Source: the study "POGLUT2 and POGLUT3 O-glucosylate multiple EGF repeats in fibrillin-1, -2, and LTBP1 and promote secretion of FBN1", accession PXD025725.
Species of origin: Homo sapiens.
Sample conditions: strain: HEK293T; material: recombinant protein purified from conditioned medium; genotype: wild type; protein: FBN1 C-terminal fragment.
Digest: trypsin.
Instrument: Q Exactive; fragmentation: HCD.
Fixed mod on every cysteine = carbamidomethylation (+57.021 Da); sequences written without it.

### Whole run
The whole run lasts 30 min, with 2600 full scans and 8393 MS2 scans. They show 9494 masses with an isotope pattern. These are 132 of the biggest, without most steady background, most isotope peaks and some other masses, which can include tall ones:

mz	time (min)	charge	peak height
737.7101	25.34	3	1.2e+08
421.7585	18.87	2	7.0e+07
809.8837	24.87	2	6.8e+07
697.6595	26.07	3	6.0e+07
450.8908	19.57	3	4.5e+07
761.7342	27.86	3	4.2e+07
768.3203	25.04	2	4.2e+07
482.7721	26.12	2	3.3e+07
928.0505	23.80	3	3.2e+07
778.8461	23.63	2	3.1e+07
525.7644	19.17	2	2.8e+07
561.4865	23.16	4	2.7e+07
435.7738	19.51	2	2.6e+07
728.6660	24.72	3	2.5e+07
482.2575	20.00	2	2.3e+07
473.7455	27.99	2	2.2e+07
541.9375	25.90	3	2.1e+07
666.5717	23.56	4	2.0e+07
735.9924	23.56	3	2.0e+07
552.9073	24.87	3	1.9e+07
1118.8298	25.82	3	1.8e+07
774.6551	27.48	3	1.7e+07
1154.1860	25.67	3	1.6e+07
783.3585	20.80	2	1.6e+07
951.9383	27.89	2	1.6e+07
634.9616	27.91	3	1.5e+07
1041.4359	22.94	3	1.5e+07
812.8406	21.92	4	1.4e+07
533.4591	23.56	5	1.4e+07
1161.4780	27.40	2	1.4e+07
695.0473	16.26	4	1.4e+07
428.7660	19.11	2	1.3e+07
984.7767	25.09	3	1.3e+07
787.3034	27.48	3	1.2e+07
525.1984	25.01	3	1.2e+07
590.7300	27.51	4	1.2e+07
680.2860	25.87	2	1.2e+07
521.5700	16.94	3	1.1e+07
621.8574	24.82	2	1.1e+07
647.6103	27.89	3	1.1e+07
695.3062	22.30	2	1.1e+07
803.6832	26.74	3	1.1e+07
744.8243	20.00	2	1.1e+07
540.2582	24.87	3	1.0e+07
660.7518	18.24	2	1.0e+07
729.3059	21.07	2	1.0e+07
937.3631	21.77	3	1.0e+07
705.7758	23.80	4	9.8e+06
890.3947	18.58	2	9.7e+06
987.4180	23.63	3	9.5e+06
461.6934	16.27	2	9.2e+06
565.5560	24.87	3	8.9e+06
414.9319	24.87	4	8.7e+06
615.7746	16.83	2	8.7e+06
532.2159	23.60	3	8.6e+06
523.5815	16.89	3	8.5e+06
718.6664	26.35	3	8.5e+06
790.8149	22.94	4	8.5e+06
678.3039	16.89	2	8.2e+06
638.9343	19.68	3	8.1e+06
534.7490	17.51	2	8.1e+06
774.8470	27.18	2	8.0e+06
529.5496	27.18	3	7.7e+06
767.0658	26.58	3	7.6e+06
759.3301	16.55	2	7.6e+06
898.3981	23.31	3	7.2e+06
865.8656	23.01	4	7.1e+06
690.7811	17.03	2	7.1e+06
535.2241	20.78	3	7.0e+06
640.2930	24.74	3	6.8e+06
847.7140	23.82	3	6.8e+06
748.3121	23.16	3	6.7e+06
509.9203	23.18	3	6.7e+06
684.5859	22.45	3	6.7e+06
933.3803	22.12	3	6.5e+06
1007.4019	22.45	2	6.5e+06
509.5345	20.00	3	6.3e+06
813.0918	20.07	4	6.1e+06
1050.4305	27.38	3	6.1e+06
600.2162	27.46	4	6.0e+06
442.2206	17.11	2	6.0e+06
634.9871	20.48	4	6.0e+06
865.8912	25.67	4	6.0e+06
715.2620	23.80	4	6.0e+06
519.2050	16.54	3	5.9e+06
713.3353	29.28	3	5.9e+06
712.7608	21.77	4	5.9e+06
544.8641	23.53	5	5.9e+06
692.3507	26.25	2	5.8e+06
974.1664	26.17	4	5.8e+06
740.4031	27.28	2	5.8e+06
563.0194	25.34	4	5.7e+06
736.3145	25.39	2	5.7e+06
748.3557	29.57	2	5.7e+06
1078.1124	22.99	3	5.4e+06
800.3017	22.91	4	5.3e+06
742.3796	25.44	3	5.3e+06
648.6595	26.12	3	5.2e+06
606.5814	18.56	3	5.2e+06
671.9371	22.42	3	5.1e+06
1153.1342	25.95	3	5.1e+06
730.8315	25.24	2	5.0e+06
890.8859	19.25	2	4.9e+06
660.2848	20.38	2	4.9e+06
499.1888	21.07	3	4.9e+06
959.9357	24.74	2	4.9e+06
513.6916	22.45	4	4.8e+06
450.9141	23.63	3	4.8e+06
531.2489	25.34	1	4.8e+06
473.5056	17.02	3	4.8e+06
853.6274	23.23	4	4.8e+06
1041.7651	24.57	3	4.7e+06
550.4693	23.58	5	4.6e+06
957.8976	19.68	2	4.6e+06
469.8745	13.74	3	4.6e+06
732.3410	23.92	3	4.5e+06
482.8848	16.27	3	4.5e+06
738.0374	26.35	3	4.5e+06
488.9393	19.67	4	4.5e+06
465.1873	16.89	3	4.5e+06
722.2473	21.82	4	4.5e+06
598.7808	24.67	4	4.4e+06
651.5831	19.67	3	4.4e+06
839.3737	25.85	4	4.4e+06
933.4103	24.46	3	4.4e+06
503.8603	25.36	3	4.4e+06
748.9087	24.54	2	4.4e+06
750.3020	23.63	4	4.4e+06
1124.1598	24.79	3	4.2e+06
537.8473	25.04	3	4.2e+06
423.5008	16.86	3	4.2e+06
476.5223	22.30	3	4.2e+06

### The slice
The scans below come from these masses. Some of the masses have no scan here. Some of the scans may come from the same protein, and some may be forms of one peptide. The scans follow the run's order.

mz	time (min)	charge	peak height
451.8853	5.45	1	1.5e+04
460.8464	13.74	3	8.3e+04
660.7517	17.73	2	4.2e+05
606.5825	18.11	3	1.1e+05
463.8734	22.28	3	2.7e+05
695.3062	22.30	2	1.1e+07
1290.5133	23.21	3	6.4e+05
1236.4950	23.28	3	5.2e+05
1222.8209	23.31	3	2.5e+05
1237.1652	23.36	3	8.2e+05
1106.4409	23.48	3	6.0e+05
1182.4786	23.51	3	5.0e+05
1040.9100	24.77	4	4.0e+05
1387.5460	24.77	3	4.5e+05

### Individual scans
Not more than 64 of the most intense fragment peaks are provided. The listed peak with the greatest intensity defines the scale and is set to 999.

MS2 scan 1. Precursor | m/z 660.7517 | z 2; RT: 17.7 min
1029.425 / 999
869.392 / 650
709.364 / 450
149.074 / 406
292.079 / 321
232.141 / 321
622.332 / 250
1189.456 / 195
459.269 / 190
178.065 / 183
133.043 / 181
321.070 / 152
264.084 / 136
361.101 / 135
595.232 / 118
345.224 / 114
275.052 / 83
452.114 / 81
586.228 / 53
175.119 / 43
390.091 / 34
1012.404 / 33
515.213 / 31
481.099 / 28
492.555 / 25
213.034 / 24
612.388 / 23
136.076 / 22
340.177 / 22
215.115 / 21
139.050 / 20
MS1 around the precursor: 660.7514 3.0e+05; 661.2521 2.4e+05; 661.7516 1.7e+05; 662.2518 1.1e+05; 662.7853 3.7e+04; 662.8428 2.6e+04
Top hit: MCCCSYNIGR
Estimated probability: 99%
From: Fibrillin-1 (FBN1, P35555)
Fragment matches:
1029.425 / 999 <y(8)>
869.392 / 650 <y(7)>
709.364 / 450 <y(6)>
149.074 / 406 <none>
292.079 / 321 <b(2)>
232.141 / 321 <y(2)>
622.332 / 250 <y(5)>
1189.456 / 195 <y(9)>
459.269 / 190 <y(4)>
178.065 / 183 <none>
133.043 / 181 <immonium C(cam)>
321.070 / 152 <CC internal>
264.084 / 136 <a(2)>
361.101 / 135 <none>
595.232 / 118 <y(9)^2>
345.224 / 114 <y(3)>
275.052 / 83 <none>
452.114 / 81 <b(3)>
586.228 / 53 <y(9)-H2O^2>
175.119 / 43 <y(1)>
390.091 / 34 <none>
1012.404 / 33 <y(8)-NH3>
515.213 / 31 <y(8)^2>
481.099 / 28 <CCC internal>
492.555 / 25 <none>
213.034 / 24 <none>
612.388 / 23 <none>
136.076 / 22 <immonium Y>
340.177 / 22 <none>
215.115 / 21 <y(2)-NH3>
139.050 / 20 <none>

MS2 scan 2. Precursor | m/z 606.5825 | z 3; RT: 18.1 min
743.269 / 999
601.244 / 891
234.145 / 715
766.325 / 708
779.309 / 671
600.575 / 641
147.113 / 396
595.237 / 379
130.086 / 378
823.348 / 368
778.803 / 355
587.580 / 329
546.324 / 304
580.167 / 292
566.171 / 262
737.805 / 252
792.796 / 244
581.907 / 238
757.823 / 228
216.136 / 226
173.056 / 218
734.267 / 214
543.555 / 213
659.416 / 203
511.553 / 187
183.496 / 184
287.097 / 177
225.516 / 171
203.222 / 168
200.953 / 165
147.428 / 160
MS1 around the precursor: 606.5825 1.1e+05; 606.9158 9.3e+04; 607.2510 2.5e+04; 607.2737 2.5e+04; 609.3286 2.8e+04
Top hit: GDNGDTACSNEIGVGVSK with a calcium ion in place of two protons (+37.947 Da); the site is not settled
Estimated probability: 40%
From: Fibrillin-1 (FBN1, P35555), if the peptide is right
Fragment matches:
743.269 / 999 <none>
601.244 / 891 <none>
234.145 / 715 <y(2)>
766.325 / 708 <y(15)^2>
779.309 / 671 <none>
600.575 / 641 <p-H2O^3>
147.113 / 396 <y(1)>
595.237 / 379 <none>
130.086 / 378 <y(1)-NH3>
823.348 / 368 <y(16)^2>
778.803 / 355 <none>
587.580 / 329 <none>
546.324 / 304 <y(6)>
580.167 / 292 <none>
566.171 / 262 <none>
737.805 / 252 <y(14)^2>
792.796 / 244 <none>
581.907 / 238 <none>
757.823 / 228 <y(15)-NH3^2>
216.136 / 226 <y(2)-H2O>
173.056 / 218 <b(2)>
734.267 / 214 <none>
543.555 / 213 <none>
659.416 / 203 <y(7)>
511.553 / 187 <none>
183.496 / 184 <none>
287.097 / 177 <b(3)>
225.516 / 171 <none>
203.222 / 168 <none>
200.953 / 165 <none>
147.428 / 160 <none>

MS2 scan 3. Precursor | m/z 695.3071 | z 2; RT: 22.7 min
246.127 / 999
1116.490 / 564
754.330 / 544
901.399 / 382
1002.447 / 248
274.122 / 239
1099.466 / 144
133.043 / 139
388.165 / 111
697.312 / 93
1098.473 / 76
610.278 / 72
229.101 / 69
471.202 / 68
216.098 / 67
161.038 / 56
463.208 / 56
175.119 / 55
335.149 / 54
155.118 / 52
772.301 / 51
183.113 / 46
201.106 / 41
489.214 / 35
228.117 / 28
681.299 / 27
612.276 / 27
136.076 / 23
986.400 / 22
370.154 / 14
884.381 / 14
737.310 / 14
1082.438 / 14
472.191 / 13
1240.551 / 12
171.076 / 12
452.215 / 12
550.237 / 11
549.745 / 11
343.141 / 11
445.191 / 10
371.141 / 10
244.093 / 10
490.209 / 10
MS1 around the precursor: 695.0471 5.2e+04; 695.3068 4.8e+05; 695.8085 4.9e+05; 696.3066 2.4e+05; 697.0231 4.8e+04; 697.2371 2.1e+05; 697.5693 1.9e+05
Top hit: CINTFGSFQCR
Estimated probability: 99%
From: Fibrillin-1 (FBN1, P35555)
Fragment matches:
246.127 / 999 <a(2)>
1116.490 / 564 <y(9)>
754.330 / 544 <y(6)>
901.399 / 382 <y(7)>
1002.447 / 248 <y(8)>
274.122 / 239 <b(2)>
1099.466 / 144 <y(9)-NH3>
133.043 / 139 <a(1)>
388.165 / 111 <b(3)>
697.312 / 93 <y(5)>
1098.473 / 76 <y(9)-H2O>
610.278 / 72 <y(4)>
229.101 / 69 <none>
471.202 / 68 <b(4)-H2O>
216.098 / 67 <NT internal>
161.038 / 56 <none>
463.208 / 56 <y(3)>
175.119 / 55 <y(1)>
335.149 / 54 <y(2)>
155.118 / 52 <none>
772.301 / 51 <none>
183.113 / 46 <none>
201.106 / 41 <none>
489.214 / 35 <b(4)>
228.117 / 28 <none>
681.299 / 27 <none>
612.276 / 27 <none>
136.076 / 23 <none>
986.400 / 22 <none>
370.154 / 14 <b(3)-H2O>
884.381 / 14 <y(7)-NH3>
737.310 / 14 <y(6)-NH3>
1082.438 / 14 <none>
472.191 / 13 <b(4)-NH3>
1240.551 / 12 <none>
171.076 / 12 <none>
452.215 / 12 <none>
550.237 / 11 <y(9)-NH3^2>
549.745 / 11 <y(9)-H2O^2>
343.141 / 11 <none>
445.191 / 10 <none>
371.141 / 10 <b(3)-NH3>
244.093 / 10 <none>
490.209 / 10 <none>

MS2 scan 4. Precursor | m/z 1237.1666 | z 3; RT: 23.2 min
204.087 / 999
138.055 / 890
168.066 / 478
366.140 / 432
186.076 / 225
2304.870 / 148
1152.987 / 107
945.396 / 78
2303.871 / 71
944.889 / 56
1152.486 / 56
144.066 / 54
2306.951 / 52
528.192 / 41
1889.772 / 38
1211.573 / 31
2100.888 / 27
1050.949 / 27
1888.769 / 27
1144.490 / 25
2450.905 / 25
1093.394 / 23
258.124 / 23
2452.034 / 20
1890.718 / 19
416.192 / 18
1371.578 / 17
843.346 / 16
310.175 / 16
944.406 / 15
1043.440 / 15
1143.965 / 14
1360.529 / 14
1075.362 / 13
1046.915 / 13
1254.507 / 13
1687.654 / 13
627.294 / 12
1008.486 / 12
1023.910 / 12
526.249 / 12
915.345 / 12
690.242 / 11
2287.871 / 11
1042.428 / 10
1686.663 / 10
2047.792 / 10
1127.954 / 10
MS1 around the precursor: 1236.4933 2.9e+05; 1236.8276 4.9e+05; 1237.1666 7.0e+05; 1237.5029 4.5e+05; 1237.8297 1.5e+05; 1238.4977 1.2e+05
Top hit: AWGTPCEMCPAVNTSEYK, glycosylated (about 1607 Da of glycan, composition uncertain), taking the precursor as the M+2 isotope peak
Estimated probability: 90%
From: Fibrillin-1 (FBN1, P35555)
Fragment matches:
204.087 / 999 <ox HexNAc>
138.055 / 890 <ox HexNAc fragment>
168.066 / 478 <ox HexNAc-2H2O>
366.140 / 432 <ox HexHexNAc>
186.076 / 225 <ox HexNAc-H2O>
2304.870 / 148 <none>
1152.987 / 107 <Y1^2 M+1>
945.396 / 78 <none>
2303.871 / 71 <none>
944.889 / 56 <none>
1152.486 / 56 <Y1^2>
144.066 / 54 <ox HexNAc fragment>
2306.951 / 52 <none>
528.192 / 41 <ox Hex2HexNAc>
1889.772 / 38 <none>
1211.573 / 31 <none>
2100.888 / 27 <Y0>
1050.949 / 27 <Y0^2>
1888.769 / 27 <none>
1144.490 / 25 <none>
2450.905 / 25 <none>
1093.394 / 23 <b(9)>
258.124 / 23 <b(2)>
2452.034 / 20 <none>
1890.718 / 19 <none>
416.192 / 18 <b(4)>
1371.578 / 17 <none>
843.346 / 16 <y(14)^2>
310.175 / 16 <y(2)>
944.406 / 15 <none>
1043.440 / 15 <none>
1143.965 / 14 <none>
1360.529 / 14 <b(12)>
1075.362 / 13 <b(9)-H2O>
1046.915 / 13 <none>
1254.507 / 13 <none>
1687.654 / 13 <none>
627.294 / 12 <y(5)>
1008.486 / 12 <y(9)>
1023.910 / 12 <none>
526.249 / 12 <y(4)>
915.345 / 12 <b(8)-H2O>
690.242 / 11 <none>
2287.871 / 11 <none>
1042.428 / 10 <none>
1686.663 / 10 <none>
2047.792 / 10 <none>
1127.954 / 10 <none>

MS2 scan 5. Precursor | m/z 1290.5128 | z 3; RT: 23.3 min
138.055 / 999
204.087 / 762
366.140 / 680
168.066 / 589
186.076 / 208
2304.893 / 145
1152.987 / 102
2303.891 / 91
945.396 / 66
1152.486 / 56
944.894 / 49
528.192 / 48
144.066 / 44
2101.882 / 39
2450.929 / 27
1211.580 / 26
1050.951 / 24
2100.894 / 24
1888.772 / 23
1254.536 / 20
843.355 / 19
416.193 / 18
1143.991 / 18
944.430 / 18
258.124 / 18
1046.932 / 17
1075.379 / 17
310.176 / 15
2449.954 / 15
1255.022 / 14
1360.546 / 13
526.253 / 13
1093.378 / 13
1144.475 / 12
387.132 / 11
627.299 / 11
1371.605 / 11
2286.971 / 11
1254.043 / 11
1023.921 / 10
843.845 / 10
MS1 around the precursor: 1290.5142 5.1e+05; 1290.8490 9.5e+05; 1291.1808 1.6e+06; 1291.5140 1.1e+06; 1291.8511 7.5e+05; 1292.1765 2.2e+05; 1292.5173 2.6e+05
Top hit: AWGTPCEMCPAVNTSEYK with an N-glycan of about 1769 Da, composition not settled
Estimated probability: 90%
From: Fibrillin-1 (FBN1, P35555)
Fragment matches:
138.055 / 999 <ox HexNAc fragment>
204.087 / 762 <ox HexNAc>
366.140 / 680 <ox HexHexNAc>
168.066 / 589 <ox HexNAc-2H2O>
186.076 / 208 <ox HexNAc-H2O>
2304.893 / 145 <none>
1152.987 / 102 <Y1^2 M+1>
2303.891 / 91 <none>
945.396 / 66 <none>
1152.486 / 56 <Y1^2>
944.894 / 49 <none>
528.192 / 48 <ox Hex2HexNAc>
144.066 / 44 <ox HexNAc fragment>
2101.882 / 39 <Y0 M+1>
2450.929 / 27 <none>
1211.580 / 26 <none>
1050.951 / 24 <Y0^2>
2100.894 / 24 <Y0>
1888.772 / 23 <none>
1254.536 / 20 <none>
843.355 / 19 <y(14)^2>
416.193 / 18 <b(4)>
1143.991 / 18 <none>
944.430 / 18 <none>
258.124 / 18 <b(2)>
1046.932 / 17 <none>
1075.379 / 17 <b(9)-H2O>
310.176 / 15 <y(2)>
2449.954 / 15 <none>
1255.022 / 14 <none>
1360.546 / 13 <b(12)>
526.253 / 13 <y(4)>
1093.378 / 13 <none>
1144.475 / 12 <none>
387.132 / 11 <PCE internal>
627.299 / 11 <y(5)>
1371.605 / 11 <none>
2286.971 / 11 <none>
1254.043 / 11 <none>
1023.921 / 10 <none>
843.845 / 10 <none>

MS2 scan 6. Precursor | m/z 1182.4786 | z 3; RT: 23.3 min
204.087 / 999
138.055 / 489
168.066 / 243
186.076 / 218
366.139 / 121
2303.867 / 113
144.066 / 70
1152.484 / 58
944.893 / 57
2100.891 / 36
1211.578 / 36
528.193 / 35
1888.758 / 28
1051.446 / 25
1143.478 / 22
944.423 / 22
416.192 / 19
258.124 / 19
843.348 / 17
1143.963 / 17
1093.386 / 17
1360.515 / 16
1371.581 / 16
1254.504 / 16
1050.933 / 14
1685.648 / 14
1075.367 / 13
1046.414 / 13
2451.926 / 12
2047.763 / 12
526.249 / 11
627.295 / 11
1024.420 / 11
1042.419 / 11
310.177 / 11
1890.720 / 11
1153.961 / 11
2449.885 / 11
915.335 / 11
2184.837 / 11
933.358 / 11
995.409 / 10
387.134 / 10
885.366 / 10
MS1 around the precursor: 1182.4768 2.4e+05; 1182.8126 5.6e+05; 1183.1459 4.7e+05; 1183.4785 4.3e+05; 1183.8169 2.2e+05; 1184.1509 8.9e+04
Top hit: AWGTPCEMCPAVNTSEYK carrying about 1445 Da of N-glycan of unsettled composition
Estimated probability: 90%
From: Fibrillin-1 (FBN1, P35555)
Fragment matches:
204.087 / 999 <ox HexNAc>
138.055 / 489 <ox HexNAc fragment>
168.066 / 243 <ox HexNAc-2H2O>
186.076 / 218 <ox HexNAc-H2O>
366.139 / 121 <ox HexHexNAc>
2303.867 / 113 <none>
144.066 / 70 <ox HexNAc fragment>
1152.484 / 58 <Y1^2>
944.893 / 57 <none>
2100.891 / 36 <Y0>
1211.578 / 36 <none>
528.193 / 35 <ox Hex2HexNAc>
1888.758 / 28 <none>
1051.446 / 25 <none>
1143.478 / 22 <none>
944.423 / 22 <none>
416.192 / 19 <b(4)>
258.124 / 19 <b(2)>
843.348 / 17 <y(14)^2>
1143.963 / 17 <none>
1093.386 / 17 <b(9)>
1360.515 / 16 <none>
1371.581 / 16 <none>
1254.504 / 16 <none>
1050.933 / 14 <Y0^2>
1685.648 / 14 <none>
1075.367 / 13 <b(9)-H2O>
1046.414 / 13 <none>
2451.926 / 12 <none>
2047.763 / 12 <none>
526.249 / 11 <y(4)>
627.295 / 11 <y(5)>
1024.420 / 11 <none>
1042.419 / 11 <none>
310.177 / 11 <y(2)>
1890.720 / 11 <none>
1153.961 / 11 <none>
2449.885 / 11 <none>
915.335 / 11 <b(8)-H2O>
2184.837 / 11 <none>
933.358 / 11 <b(8)>
995.409 / 10 <none>
387.134 / 10 <PCE internal>
885.366 / 10 <y(15)-NH3^2>

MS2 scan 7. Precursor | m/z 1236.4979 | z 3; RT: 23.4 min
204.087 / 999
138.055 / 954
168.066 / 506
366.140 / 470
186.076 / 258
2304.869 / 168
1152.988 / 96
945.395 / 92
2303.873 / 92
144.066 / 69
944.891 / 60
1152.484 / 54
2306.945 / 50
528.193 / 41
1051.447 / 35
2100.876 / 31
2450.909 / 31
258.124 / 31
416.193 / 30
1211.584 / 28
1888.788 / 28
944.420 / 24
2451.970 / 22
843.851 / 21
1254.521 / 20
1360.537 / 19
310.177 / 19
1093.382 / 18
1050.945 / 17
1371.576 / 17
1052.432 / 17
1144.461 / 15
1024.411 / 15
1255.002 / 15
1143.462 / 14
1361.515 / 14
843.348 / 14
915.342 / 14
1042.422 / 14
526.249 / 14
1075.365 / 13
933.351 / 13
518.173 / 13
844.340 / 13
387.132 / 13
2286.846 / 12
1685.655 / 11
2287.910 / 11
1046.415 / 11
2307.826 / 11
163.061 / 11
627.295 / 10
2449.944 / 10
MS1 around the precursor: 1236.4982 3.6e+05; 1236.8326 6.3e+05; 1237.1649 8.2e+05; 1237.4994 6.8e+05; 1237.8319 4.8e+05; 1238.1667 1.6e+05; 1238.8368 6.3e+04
Top hit: AWGTPCEMCPAVNTSEYK, glycosylated (about 1607 Da of glycan, composition uncertain)
Estimated probability: 90%
From: Fibrillin-1 (FBN1, P35555)
Fragment matches:
204.087 / 999 <ox HexNAc>
138.055 / 954 <ox HexNAc fragment>
168.066 / 506 <ox HexNAc-2H2O>
366.140 / 470 <ox HexHexNAc>
186.076 / 258 <ox HexNAc-H2O>
2304.869 / 168 <none>
1152.988 / 96 <Y1^2 M+1>
945.395 / 92 <none>
2303.873 / 92 <none>
144.066 / 69 <ox HexNAc fragment>
944.891 / 60 <none>
1152.484 / 54 <Y1^2>
2306.945 / 50 <none>
528.193 / 41 <ox Hex2HexNAc>
1051.447 / 35 <Y0^2 M+1>
2100.876 / 31 <Y0>
2450.909 / 31 <none>
258.124 / 31 <b(2)>
416.193 / 30 <b(4)>
1211.584 / 28 <none>
1888.788 / 28 <none>
944.420 / 24 <none>
2451.970 / 22 <none>
843.851 / 21 <y(14)^2 M+1>
1254.521 / 20 <none>
1360.537 / 19 <b(12)>
310.177 / 19 <y(2)>
1093.382 / 18 <b(9)>
1050.945 / 17 <Y0^2>
1371.576 / 17 <none>
1052.432 / 17 <none>
1144.461 / 15 <none>
1024.411 / 15 <none>
1255.002 / 15 <none>
1143.462 / 14 <none>
1361.515 / 14 <none>
843.348 / 14 <y(14)^2>
915.342 / 14 <b(8)-H2O>
1042.422 / 14 <none>
526.249 / 14 <y(4)>
1075.365 / 13 <b(9)-H2O>
933.351 / 13 <b(8)>
518.173 / 13 <PCEM internal>
844.340 / 13 <none>
387.132 / 13 <PCE internal>
2286.846 / 12 <none>
1685.655 / 11 <none>
2287.910 / 11 <none>
1046.415 / 11 <none>
2307.826 / 11 <none>
163.061 / 11 <none>
627.295 / 10 <y(5)>
2449.944 / 10 <none>

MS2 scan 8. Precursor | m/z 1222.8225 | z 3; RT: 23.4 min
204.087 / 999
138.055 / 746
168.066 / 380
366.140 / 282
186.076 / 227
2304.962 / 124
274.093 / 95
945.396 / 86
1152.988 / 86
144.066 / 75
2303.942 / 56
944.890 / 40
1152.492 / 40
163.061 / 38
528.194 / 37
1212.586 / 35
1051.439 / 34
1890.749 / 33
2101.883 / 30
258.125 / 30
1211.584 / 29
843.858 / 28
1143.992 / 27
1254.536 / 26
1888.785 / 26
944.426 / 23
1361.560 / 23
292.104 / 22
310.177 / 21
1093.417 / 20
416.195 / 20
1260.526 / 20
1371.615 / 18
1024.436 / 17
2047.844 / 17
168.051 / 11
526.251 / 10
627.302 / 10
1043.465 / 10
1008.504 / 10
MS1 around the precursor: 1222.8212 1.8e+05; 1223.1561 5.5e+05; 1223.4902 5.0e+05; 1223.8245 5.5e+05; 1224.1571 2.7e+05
Top hit: unassigned

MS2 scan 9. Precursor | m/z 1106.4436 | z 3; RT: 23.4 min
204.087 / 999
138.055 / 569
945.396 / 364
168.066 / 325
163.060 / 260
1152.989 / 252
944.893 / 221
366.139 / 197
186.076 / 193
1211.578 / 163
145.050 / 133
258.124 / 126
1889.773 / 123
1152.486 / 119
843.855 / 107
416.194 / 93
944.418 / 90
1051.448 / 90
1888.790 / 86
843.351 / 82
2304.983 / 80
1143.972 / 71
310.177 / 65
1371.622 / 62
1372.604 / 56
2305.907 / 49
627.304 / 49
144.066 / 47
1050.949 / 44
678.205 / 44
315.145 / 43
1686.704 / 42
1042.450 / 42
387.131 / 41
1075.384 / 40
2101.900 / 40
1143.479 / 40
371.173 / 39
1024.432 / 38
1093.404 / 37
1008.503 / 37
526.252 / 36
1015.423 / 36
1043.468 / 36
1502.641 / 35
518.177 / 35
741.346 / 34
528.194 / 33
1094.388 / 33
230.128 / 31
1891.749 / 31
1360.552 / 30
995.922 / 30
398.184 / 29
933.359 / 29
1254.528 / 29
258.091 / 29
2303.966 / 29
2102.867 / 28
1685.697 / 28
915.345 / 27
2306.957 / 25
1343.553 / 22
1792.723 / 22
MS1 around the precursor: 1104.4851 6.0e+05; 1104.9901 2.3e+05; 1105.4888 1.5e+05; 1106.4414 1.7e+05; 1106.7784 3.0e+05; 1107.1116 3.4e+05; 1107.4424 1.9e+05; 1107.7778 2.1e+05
Top hit: AWGTPCEMCPAVN(HexNAc2Hex5)TSEYK
Estimated probability: 90%
From: Fibrillin-1 (FBN1, P35555)
Fragment matches:
204.087 / 999 <ox HexNAc>
138.055 / 569 <ox HexNAc fragment>
945.396 / 364 <none>
168.066 / 325 <ox HexNAc-2H2O>
163.060 / 260 <none>
1152.989 / 252 <Y1^2 M+1>
944.893 / 221 <none>
366.139 / 197 <ox HexHexNAc>
186.076 / 193 <ox HexNAc-H2O>
1211.578 / 163 <none>
145.050 / 133 <none>
258.124 / 126 <b(2)>
1889.773 / 123 <none>
1152.486 / 119 <Y1^2>
843.855 / 107 <y(14)^2 M+1>
416.194 / 93 <b(4)>
944.418 / 90 <none>
1051.448 / 90 <Y0^2 M+1>
1888.790 / 86 <none>
843.351 / 82 <y(14)^2>
2304.983 / 80 <none>
1143.972 / 71 <none>
310.177 / 65 <y(2)>
1371.622 / 62 <none>
1372.604 / 56 <none>
2305.907 / 49 <none>
627.304 / 49 <y(5)>
144.066 / 47 <ox HexNAc fragment>
1050.949 / 44 <Y0^2>
678.205 / 44 <PCEMC internal>
315.145 / 43 <b(3)>
1686.704 / 42 <y(14) M+1>
1042.450 / 42 <none>
387.131 / 41 <PCE internal>
1075.384 / 40 <b(9)-H2O>
2101.900 / 40 <none>
1143.479 / 40 <none>
371.173 / 39 <y(6)^2>
1024.432 / 38 <none>
1093.404 / 37 <b(9)>
1008.503 / 37 <y(9)>
526.252 / 36 <y(4)>
1015.423 / 36 <y(17)^2>
1043.468 / 36 <none>
1502.641 / 35 <none>
518.177 / 35 <PCEM internal>
741.346 / 34 <y(6)>
528.194 / 33 <ox Hex2HexNAc>
1094.388 / 33 <none>
230.128 / 31 <a(2)>
1891.749 / 31 <none>
1360.552 / 30 <b(12)>
995.922 / 30 <none>
398.184 / 29 <b(4)-H2O>
933.359 / 29 <b(8)>
1254.528 / 29 <none>
258.091 / 29 <PC internal>
2303.966 / 29 <Y1>
2102.867 / 28 <none>
1685.697 / 28 <y(14)>
915.345 / 27 <b(8)-H2O>
2306.957 / 25 <none>
1343.553 / 22 <none>
1792.723 / 22 <none>

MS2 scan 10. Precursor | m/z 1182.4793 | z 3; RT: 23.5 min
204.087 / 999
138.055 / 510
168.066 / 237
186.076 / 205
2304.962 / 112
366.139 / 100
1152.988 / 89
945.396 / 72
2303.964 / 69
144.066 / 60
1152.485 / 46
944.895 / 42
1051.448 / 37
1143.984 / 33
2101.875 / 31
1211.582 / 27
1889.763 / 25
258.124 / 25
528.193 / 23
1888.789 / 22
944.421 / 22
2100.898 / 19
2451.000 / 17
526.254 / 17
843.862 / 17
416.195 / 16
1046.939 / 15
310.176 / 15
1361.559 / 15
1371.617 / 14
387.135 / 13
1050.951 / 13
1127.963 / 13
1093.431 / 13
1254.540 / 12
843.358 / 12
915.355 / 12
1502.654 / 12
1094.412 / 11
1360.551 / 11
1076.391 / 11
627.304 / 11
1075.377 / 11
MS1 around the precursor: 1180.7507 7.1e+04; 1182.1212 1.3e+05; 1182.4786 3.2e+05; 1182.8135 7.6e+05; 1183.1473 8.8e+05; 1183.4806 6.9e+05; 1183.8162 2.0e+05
Top hit: AWGTPCEMCPAVNTSEYK with an N-glycan of about 1445 Da, composition not settled
Estimated probability: 90%
From: Fibrillin-1 (FBN1, P35555)
Fragment matches:
204.087 / 999 <ox HexNAc>
138.055 / 510 <ox HexNAc fragment>
168.066 / 237 <ox HexNAc-2H2O>
186.076 / 205 <ox HexNAc-H2O>
2304.962 / 112 <Y1 M+1>
366.139 / 100 <ox HexHexNAc>
1152.988 / 89 <Y1^2 M+1>
945.396 / 72 <none>
2303.964 / 69 <Y1>
144.066 / 60 <ox HexNAc fragment>
1152.485 / 46 <Y1^2>
944.895 / 42 <none>
1051.448 / 37 <none>
1143.984 / 33 <none>
2101.875 / 31 <none>
1211.582 / 27 <none>
1889.763 / 25 <none>
258.124 / 25 <b(2)>
528.193 / 23 <ox Hex2HexNAc>
1888.789 / 22 <none>
944.421 / 22 <none>
2100.898 / 19 <Y0>
2451.000 / 17 <none>
526.254 / 17 <y(4)>
843.862 / 17 <y(14)^2 M+1>
416.195 / 16 <b(4)>
1046.939 / 15 <none>
310.176 / 15 <y(2)>
1361.559 / 15 <b(12) M+1>
1371.617 / 14 <none>
387.135 / 13 <PCE internal>
1050.951 / 13 <Y0^2>
1127.963 / 13 <none>
1093.431 / 13 <none>
1254.540 / 12 <none>
843.358 / 12 <y(14)^2>
915.355 / 12 <b(8)-H2O>
1502.654 / 12 <none>
1094.412 / 11 <none>
1360.551 / 11 <b(12)>
1076.391 / 11 <none>
627.304 / 11 <y(5)>
1075.377 / 11 <b(9)-H2O>

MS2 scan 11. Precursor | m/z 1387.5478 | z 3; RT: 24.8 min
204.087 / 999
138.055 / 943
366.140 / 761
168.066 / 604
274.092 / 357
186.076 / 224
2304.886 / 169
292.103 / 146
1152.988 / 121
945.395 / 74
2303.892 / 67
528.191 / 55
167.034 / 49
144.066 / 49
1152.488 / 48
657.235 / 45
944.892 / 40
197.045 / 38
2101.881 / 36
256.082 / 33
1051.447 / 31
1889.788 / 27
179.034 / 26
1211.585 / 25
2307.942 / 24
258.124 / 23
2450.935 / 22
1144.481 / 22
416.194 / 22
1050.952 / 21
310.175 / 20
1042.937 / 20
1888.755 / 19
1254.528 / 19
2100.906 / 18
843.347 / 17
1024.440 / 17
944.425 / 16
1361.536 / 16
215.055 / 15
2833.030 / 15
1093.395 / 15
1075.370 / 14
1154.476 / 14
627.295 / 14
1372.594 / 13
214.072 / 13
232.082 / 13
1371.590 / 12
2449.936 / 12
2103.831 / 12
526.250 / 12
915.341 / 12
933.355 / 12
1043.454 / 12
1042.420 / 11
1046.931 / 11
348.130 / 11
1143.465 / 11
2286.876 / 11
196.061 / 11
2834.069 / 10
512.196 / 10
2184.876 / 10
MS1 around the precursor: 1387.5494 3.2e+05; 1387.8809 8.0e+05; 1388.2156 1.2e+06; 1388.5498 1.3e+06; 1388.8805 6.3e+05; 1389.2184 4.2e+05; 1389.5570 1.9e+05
Top hit: AWGTPCEMCPAVN(HexNAc4Hex5Fuc1NeuAc1)TSEYK
Estimated probability: 90%
From: Fibrillin-1 (FBN1, P35555)
Fragment matches:
204.087 / 999 <ox HexNAc>
138.055 / 943 <ox HexNAc fragment>
366.140 / 761 <ox HexHexNAc>
168.066 / 604 <ox HexNAc-2H2O>
274.092 / 357 <ox NeuAc-H2O>
186.076 / 224 <ox HexNAc-H2O>
2304.886 / 169 <none>
292.103 / 146 <ox NeuAc>
1152.988 / 121 <Y1^2 M+1>
945.395 / 74 <none>
2303.892 / 67 <none>
528.191 / 55 <ox Hex2HexNAc>
167.034 / 49 <none>
144.066 / 49 <ox HexNAc fragment>
1152.488 / 48 <Y1^2>
657.235 / 45 <ox HexHexNAcNeuAc>
944.892 / 40 <none>
197.045 / 38 <none>
2101.881 / 36 <none>
256.082 / 33 <none>
1051.447 / 31 <Y0^2 M+1>
1889.788 / 27 <none>
179.034 / 26 <none>
1211.585 / 25 <none>
2307.942 / 24 <none>
258.124 / 23 <b(2)>
2450.935 / 22 <none>
1144.481 / 22 <none>
416.194 / 22 <b(4)>
1050.952 / 21 <Y0^2>
310.175 / 20 <y(2)>
1042.937 / 20 <none>
1888.755 / 19 <none>
1254.528 / 19 <none>
2100.906 / 18 <Y0>
843.347 / 17 <y(14)^2>
1024.440 / 17 <none>
944.425 / 16 <none>
1361.536 / 16 <none>
215.055 / 15 <none>
2833.030 / 15 <none>
1093.395 / 15 <b(9)>
1075.370 / 14 <b(9)-H2O>
1154.476 / 14 <none>
627.295 / 14 <y(5)>
1372.594 / 13 <none>
214.072 / 13 <none>
232.082 / 13 <none>
1371.590 / 12 <none>
2449.936 / 12 <none>
2103.831 / 12 <none>
526.250 / 12 <y(4)>
915.341 / 12 <b(8)-H2O>
933.355 / 12 <b(8)>
1043.454 / 12 <none>
1042.420 / 11 <none>
1046.931 / 11 <none>
348.130 / 11 <none>
1143.465 / 11 <none>
2286.876 / 11 <none>
196.061 / 11 <none>
2834.069 / 10 <none>
512.196 / 10 <ox HexHexNAcFuc>
2184.876 / 10 <none>

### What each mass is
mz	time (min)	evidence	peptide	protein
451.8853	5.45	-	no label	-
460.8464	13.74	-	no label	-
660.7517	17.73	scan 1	MCCCSYNIGR	FBN1
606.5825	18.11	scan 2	GDNGDTACSNEIGVGVSK and a calcium ion in place of two protons (+37.947 Da), position not fixed by the fragments (only a guess)	FBN1, if the peptide is right
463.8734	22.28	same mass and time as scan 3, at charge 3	CINTFGSFQCR	FBN1
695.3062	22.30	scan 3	CINTFGSFQCR	FBN1
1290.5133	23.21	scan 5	AWGTPCEMCPAVNTSEYK carrying about 1769 Da of N-glycan of unsettled composition	FBN1
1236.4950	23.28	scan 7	AWGTPCEMCPAVNTSEYK carrying about 1607 Da of N-glycan of unsettled composition	FBN1
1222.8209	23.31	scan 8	no label	-
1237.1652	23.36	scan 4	AWGTPCEMCPAVNTSEYK plus an N-glycan near 1607 Da; its composition is open, taking the precursor as the M+2 isotope peak	FBN1
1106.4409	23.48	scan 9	AWGTPCEMCPAVN(HexNAc2Hex5)TSEYK	FBN1
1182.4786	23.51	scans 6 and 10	AWGTPCEMCPAVNTSEYK with an N-glycan of about 1445 Da, composition not settled	FBN1
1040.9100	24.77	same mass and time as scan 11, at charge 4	AWGTPCEMCPAVN(HexNAc4Hex5Fuc1NeuAc1)TSEYK	FBN1
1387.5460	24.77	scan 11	AWGTPCEMCPAVN(HexNAc4Hex5Fuc1NeuAc1)TSEYK	FBN1

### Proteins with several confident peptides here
- Scans 1, 3, 4, 5, 6, 7, 9, 10 and 11: 3 peptides of Fibrillin-1 (FBN1, P35555). These scans cover residues 1569-1586, 1622-1632 and 1718-1727 of its 2871 residues. Scan 2 may belong here too.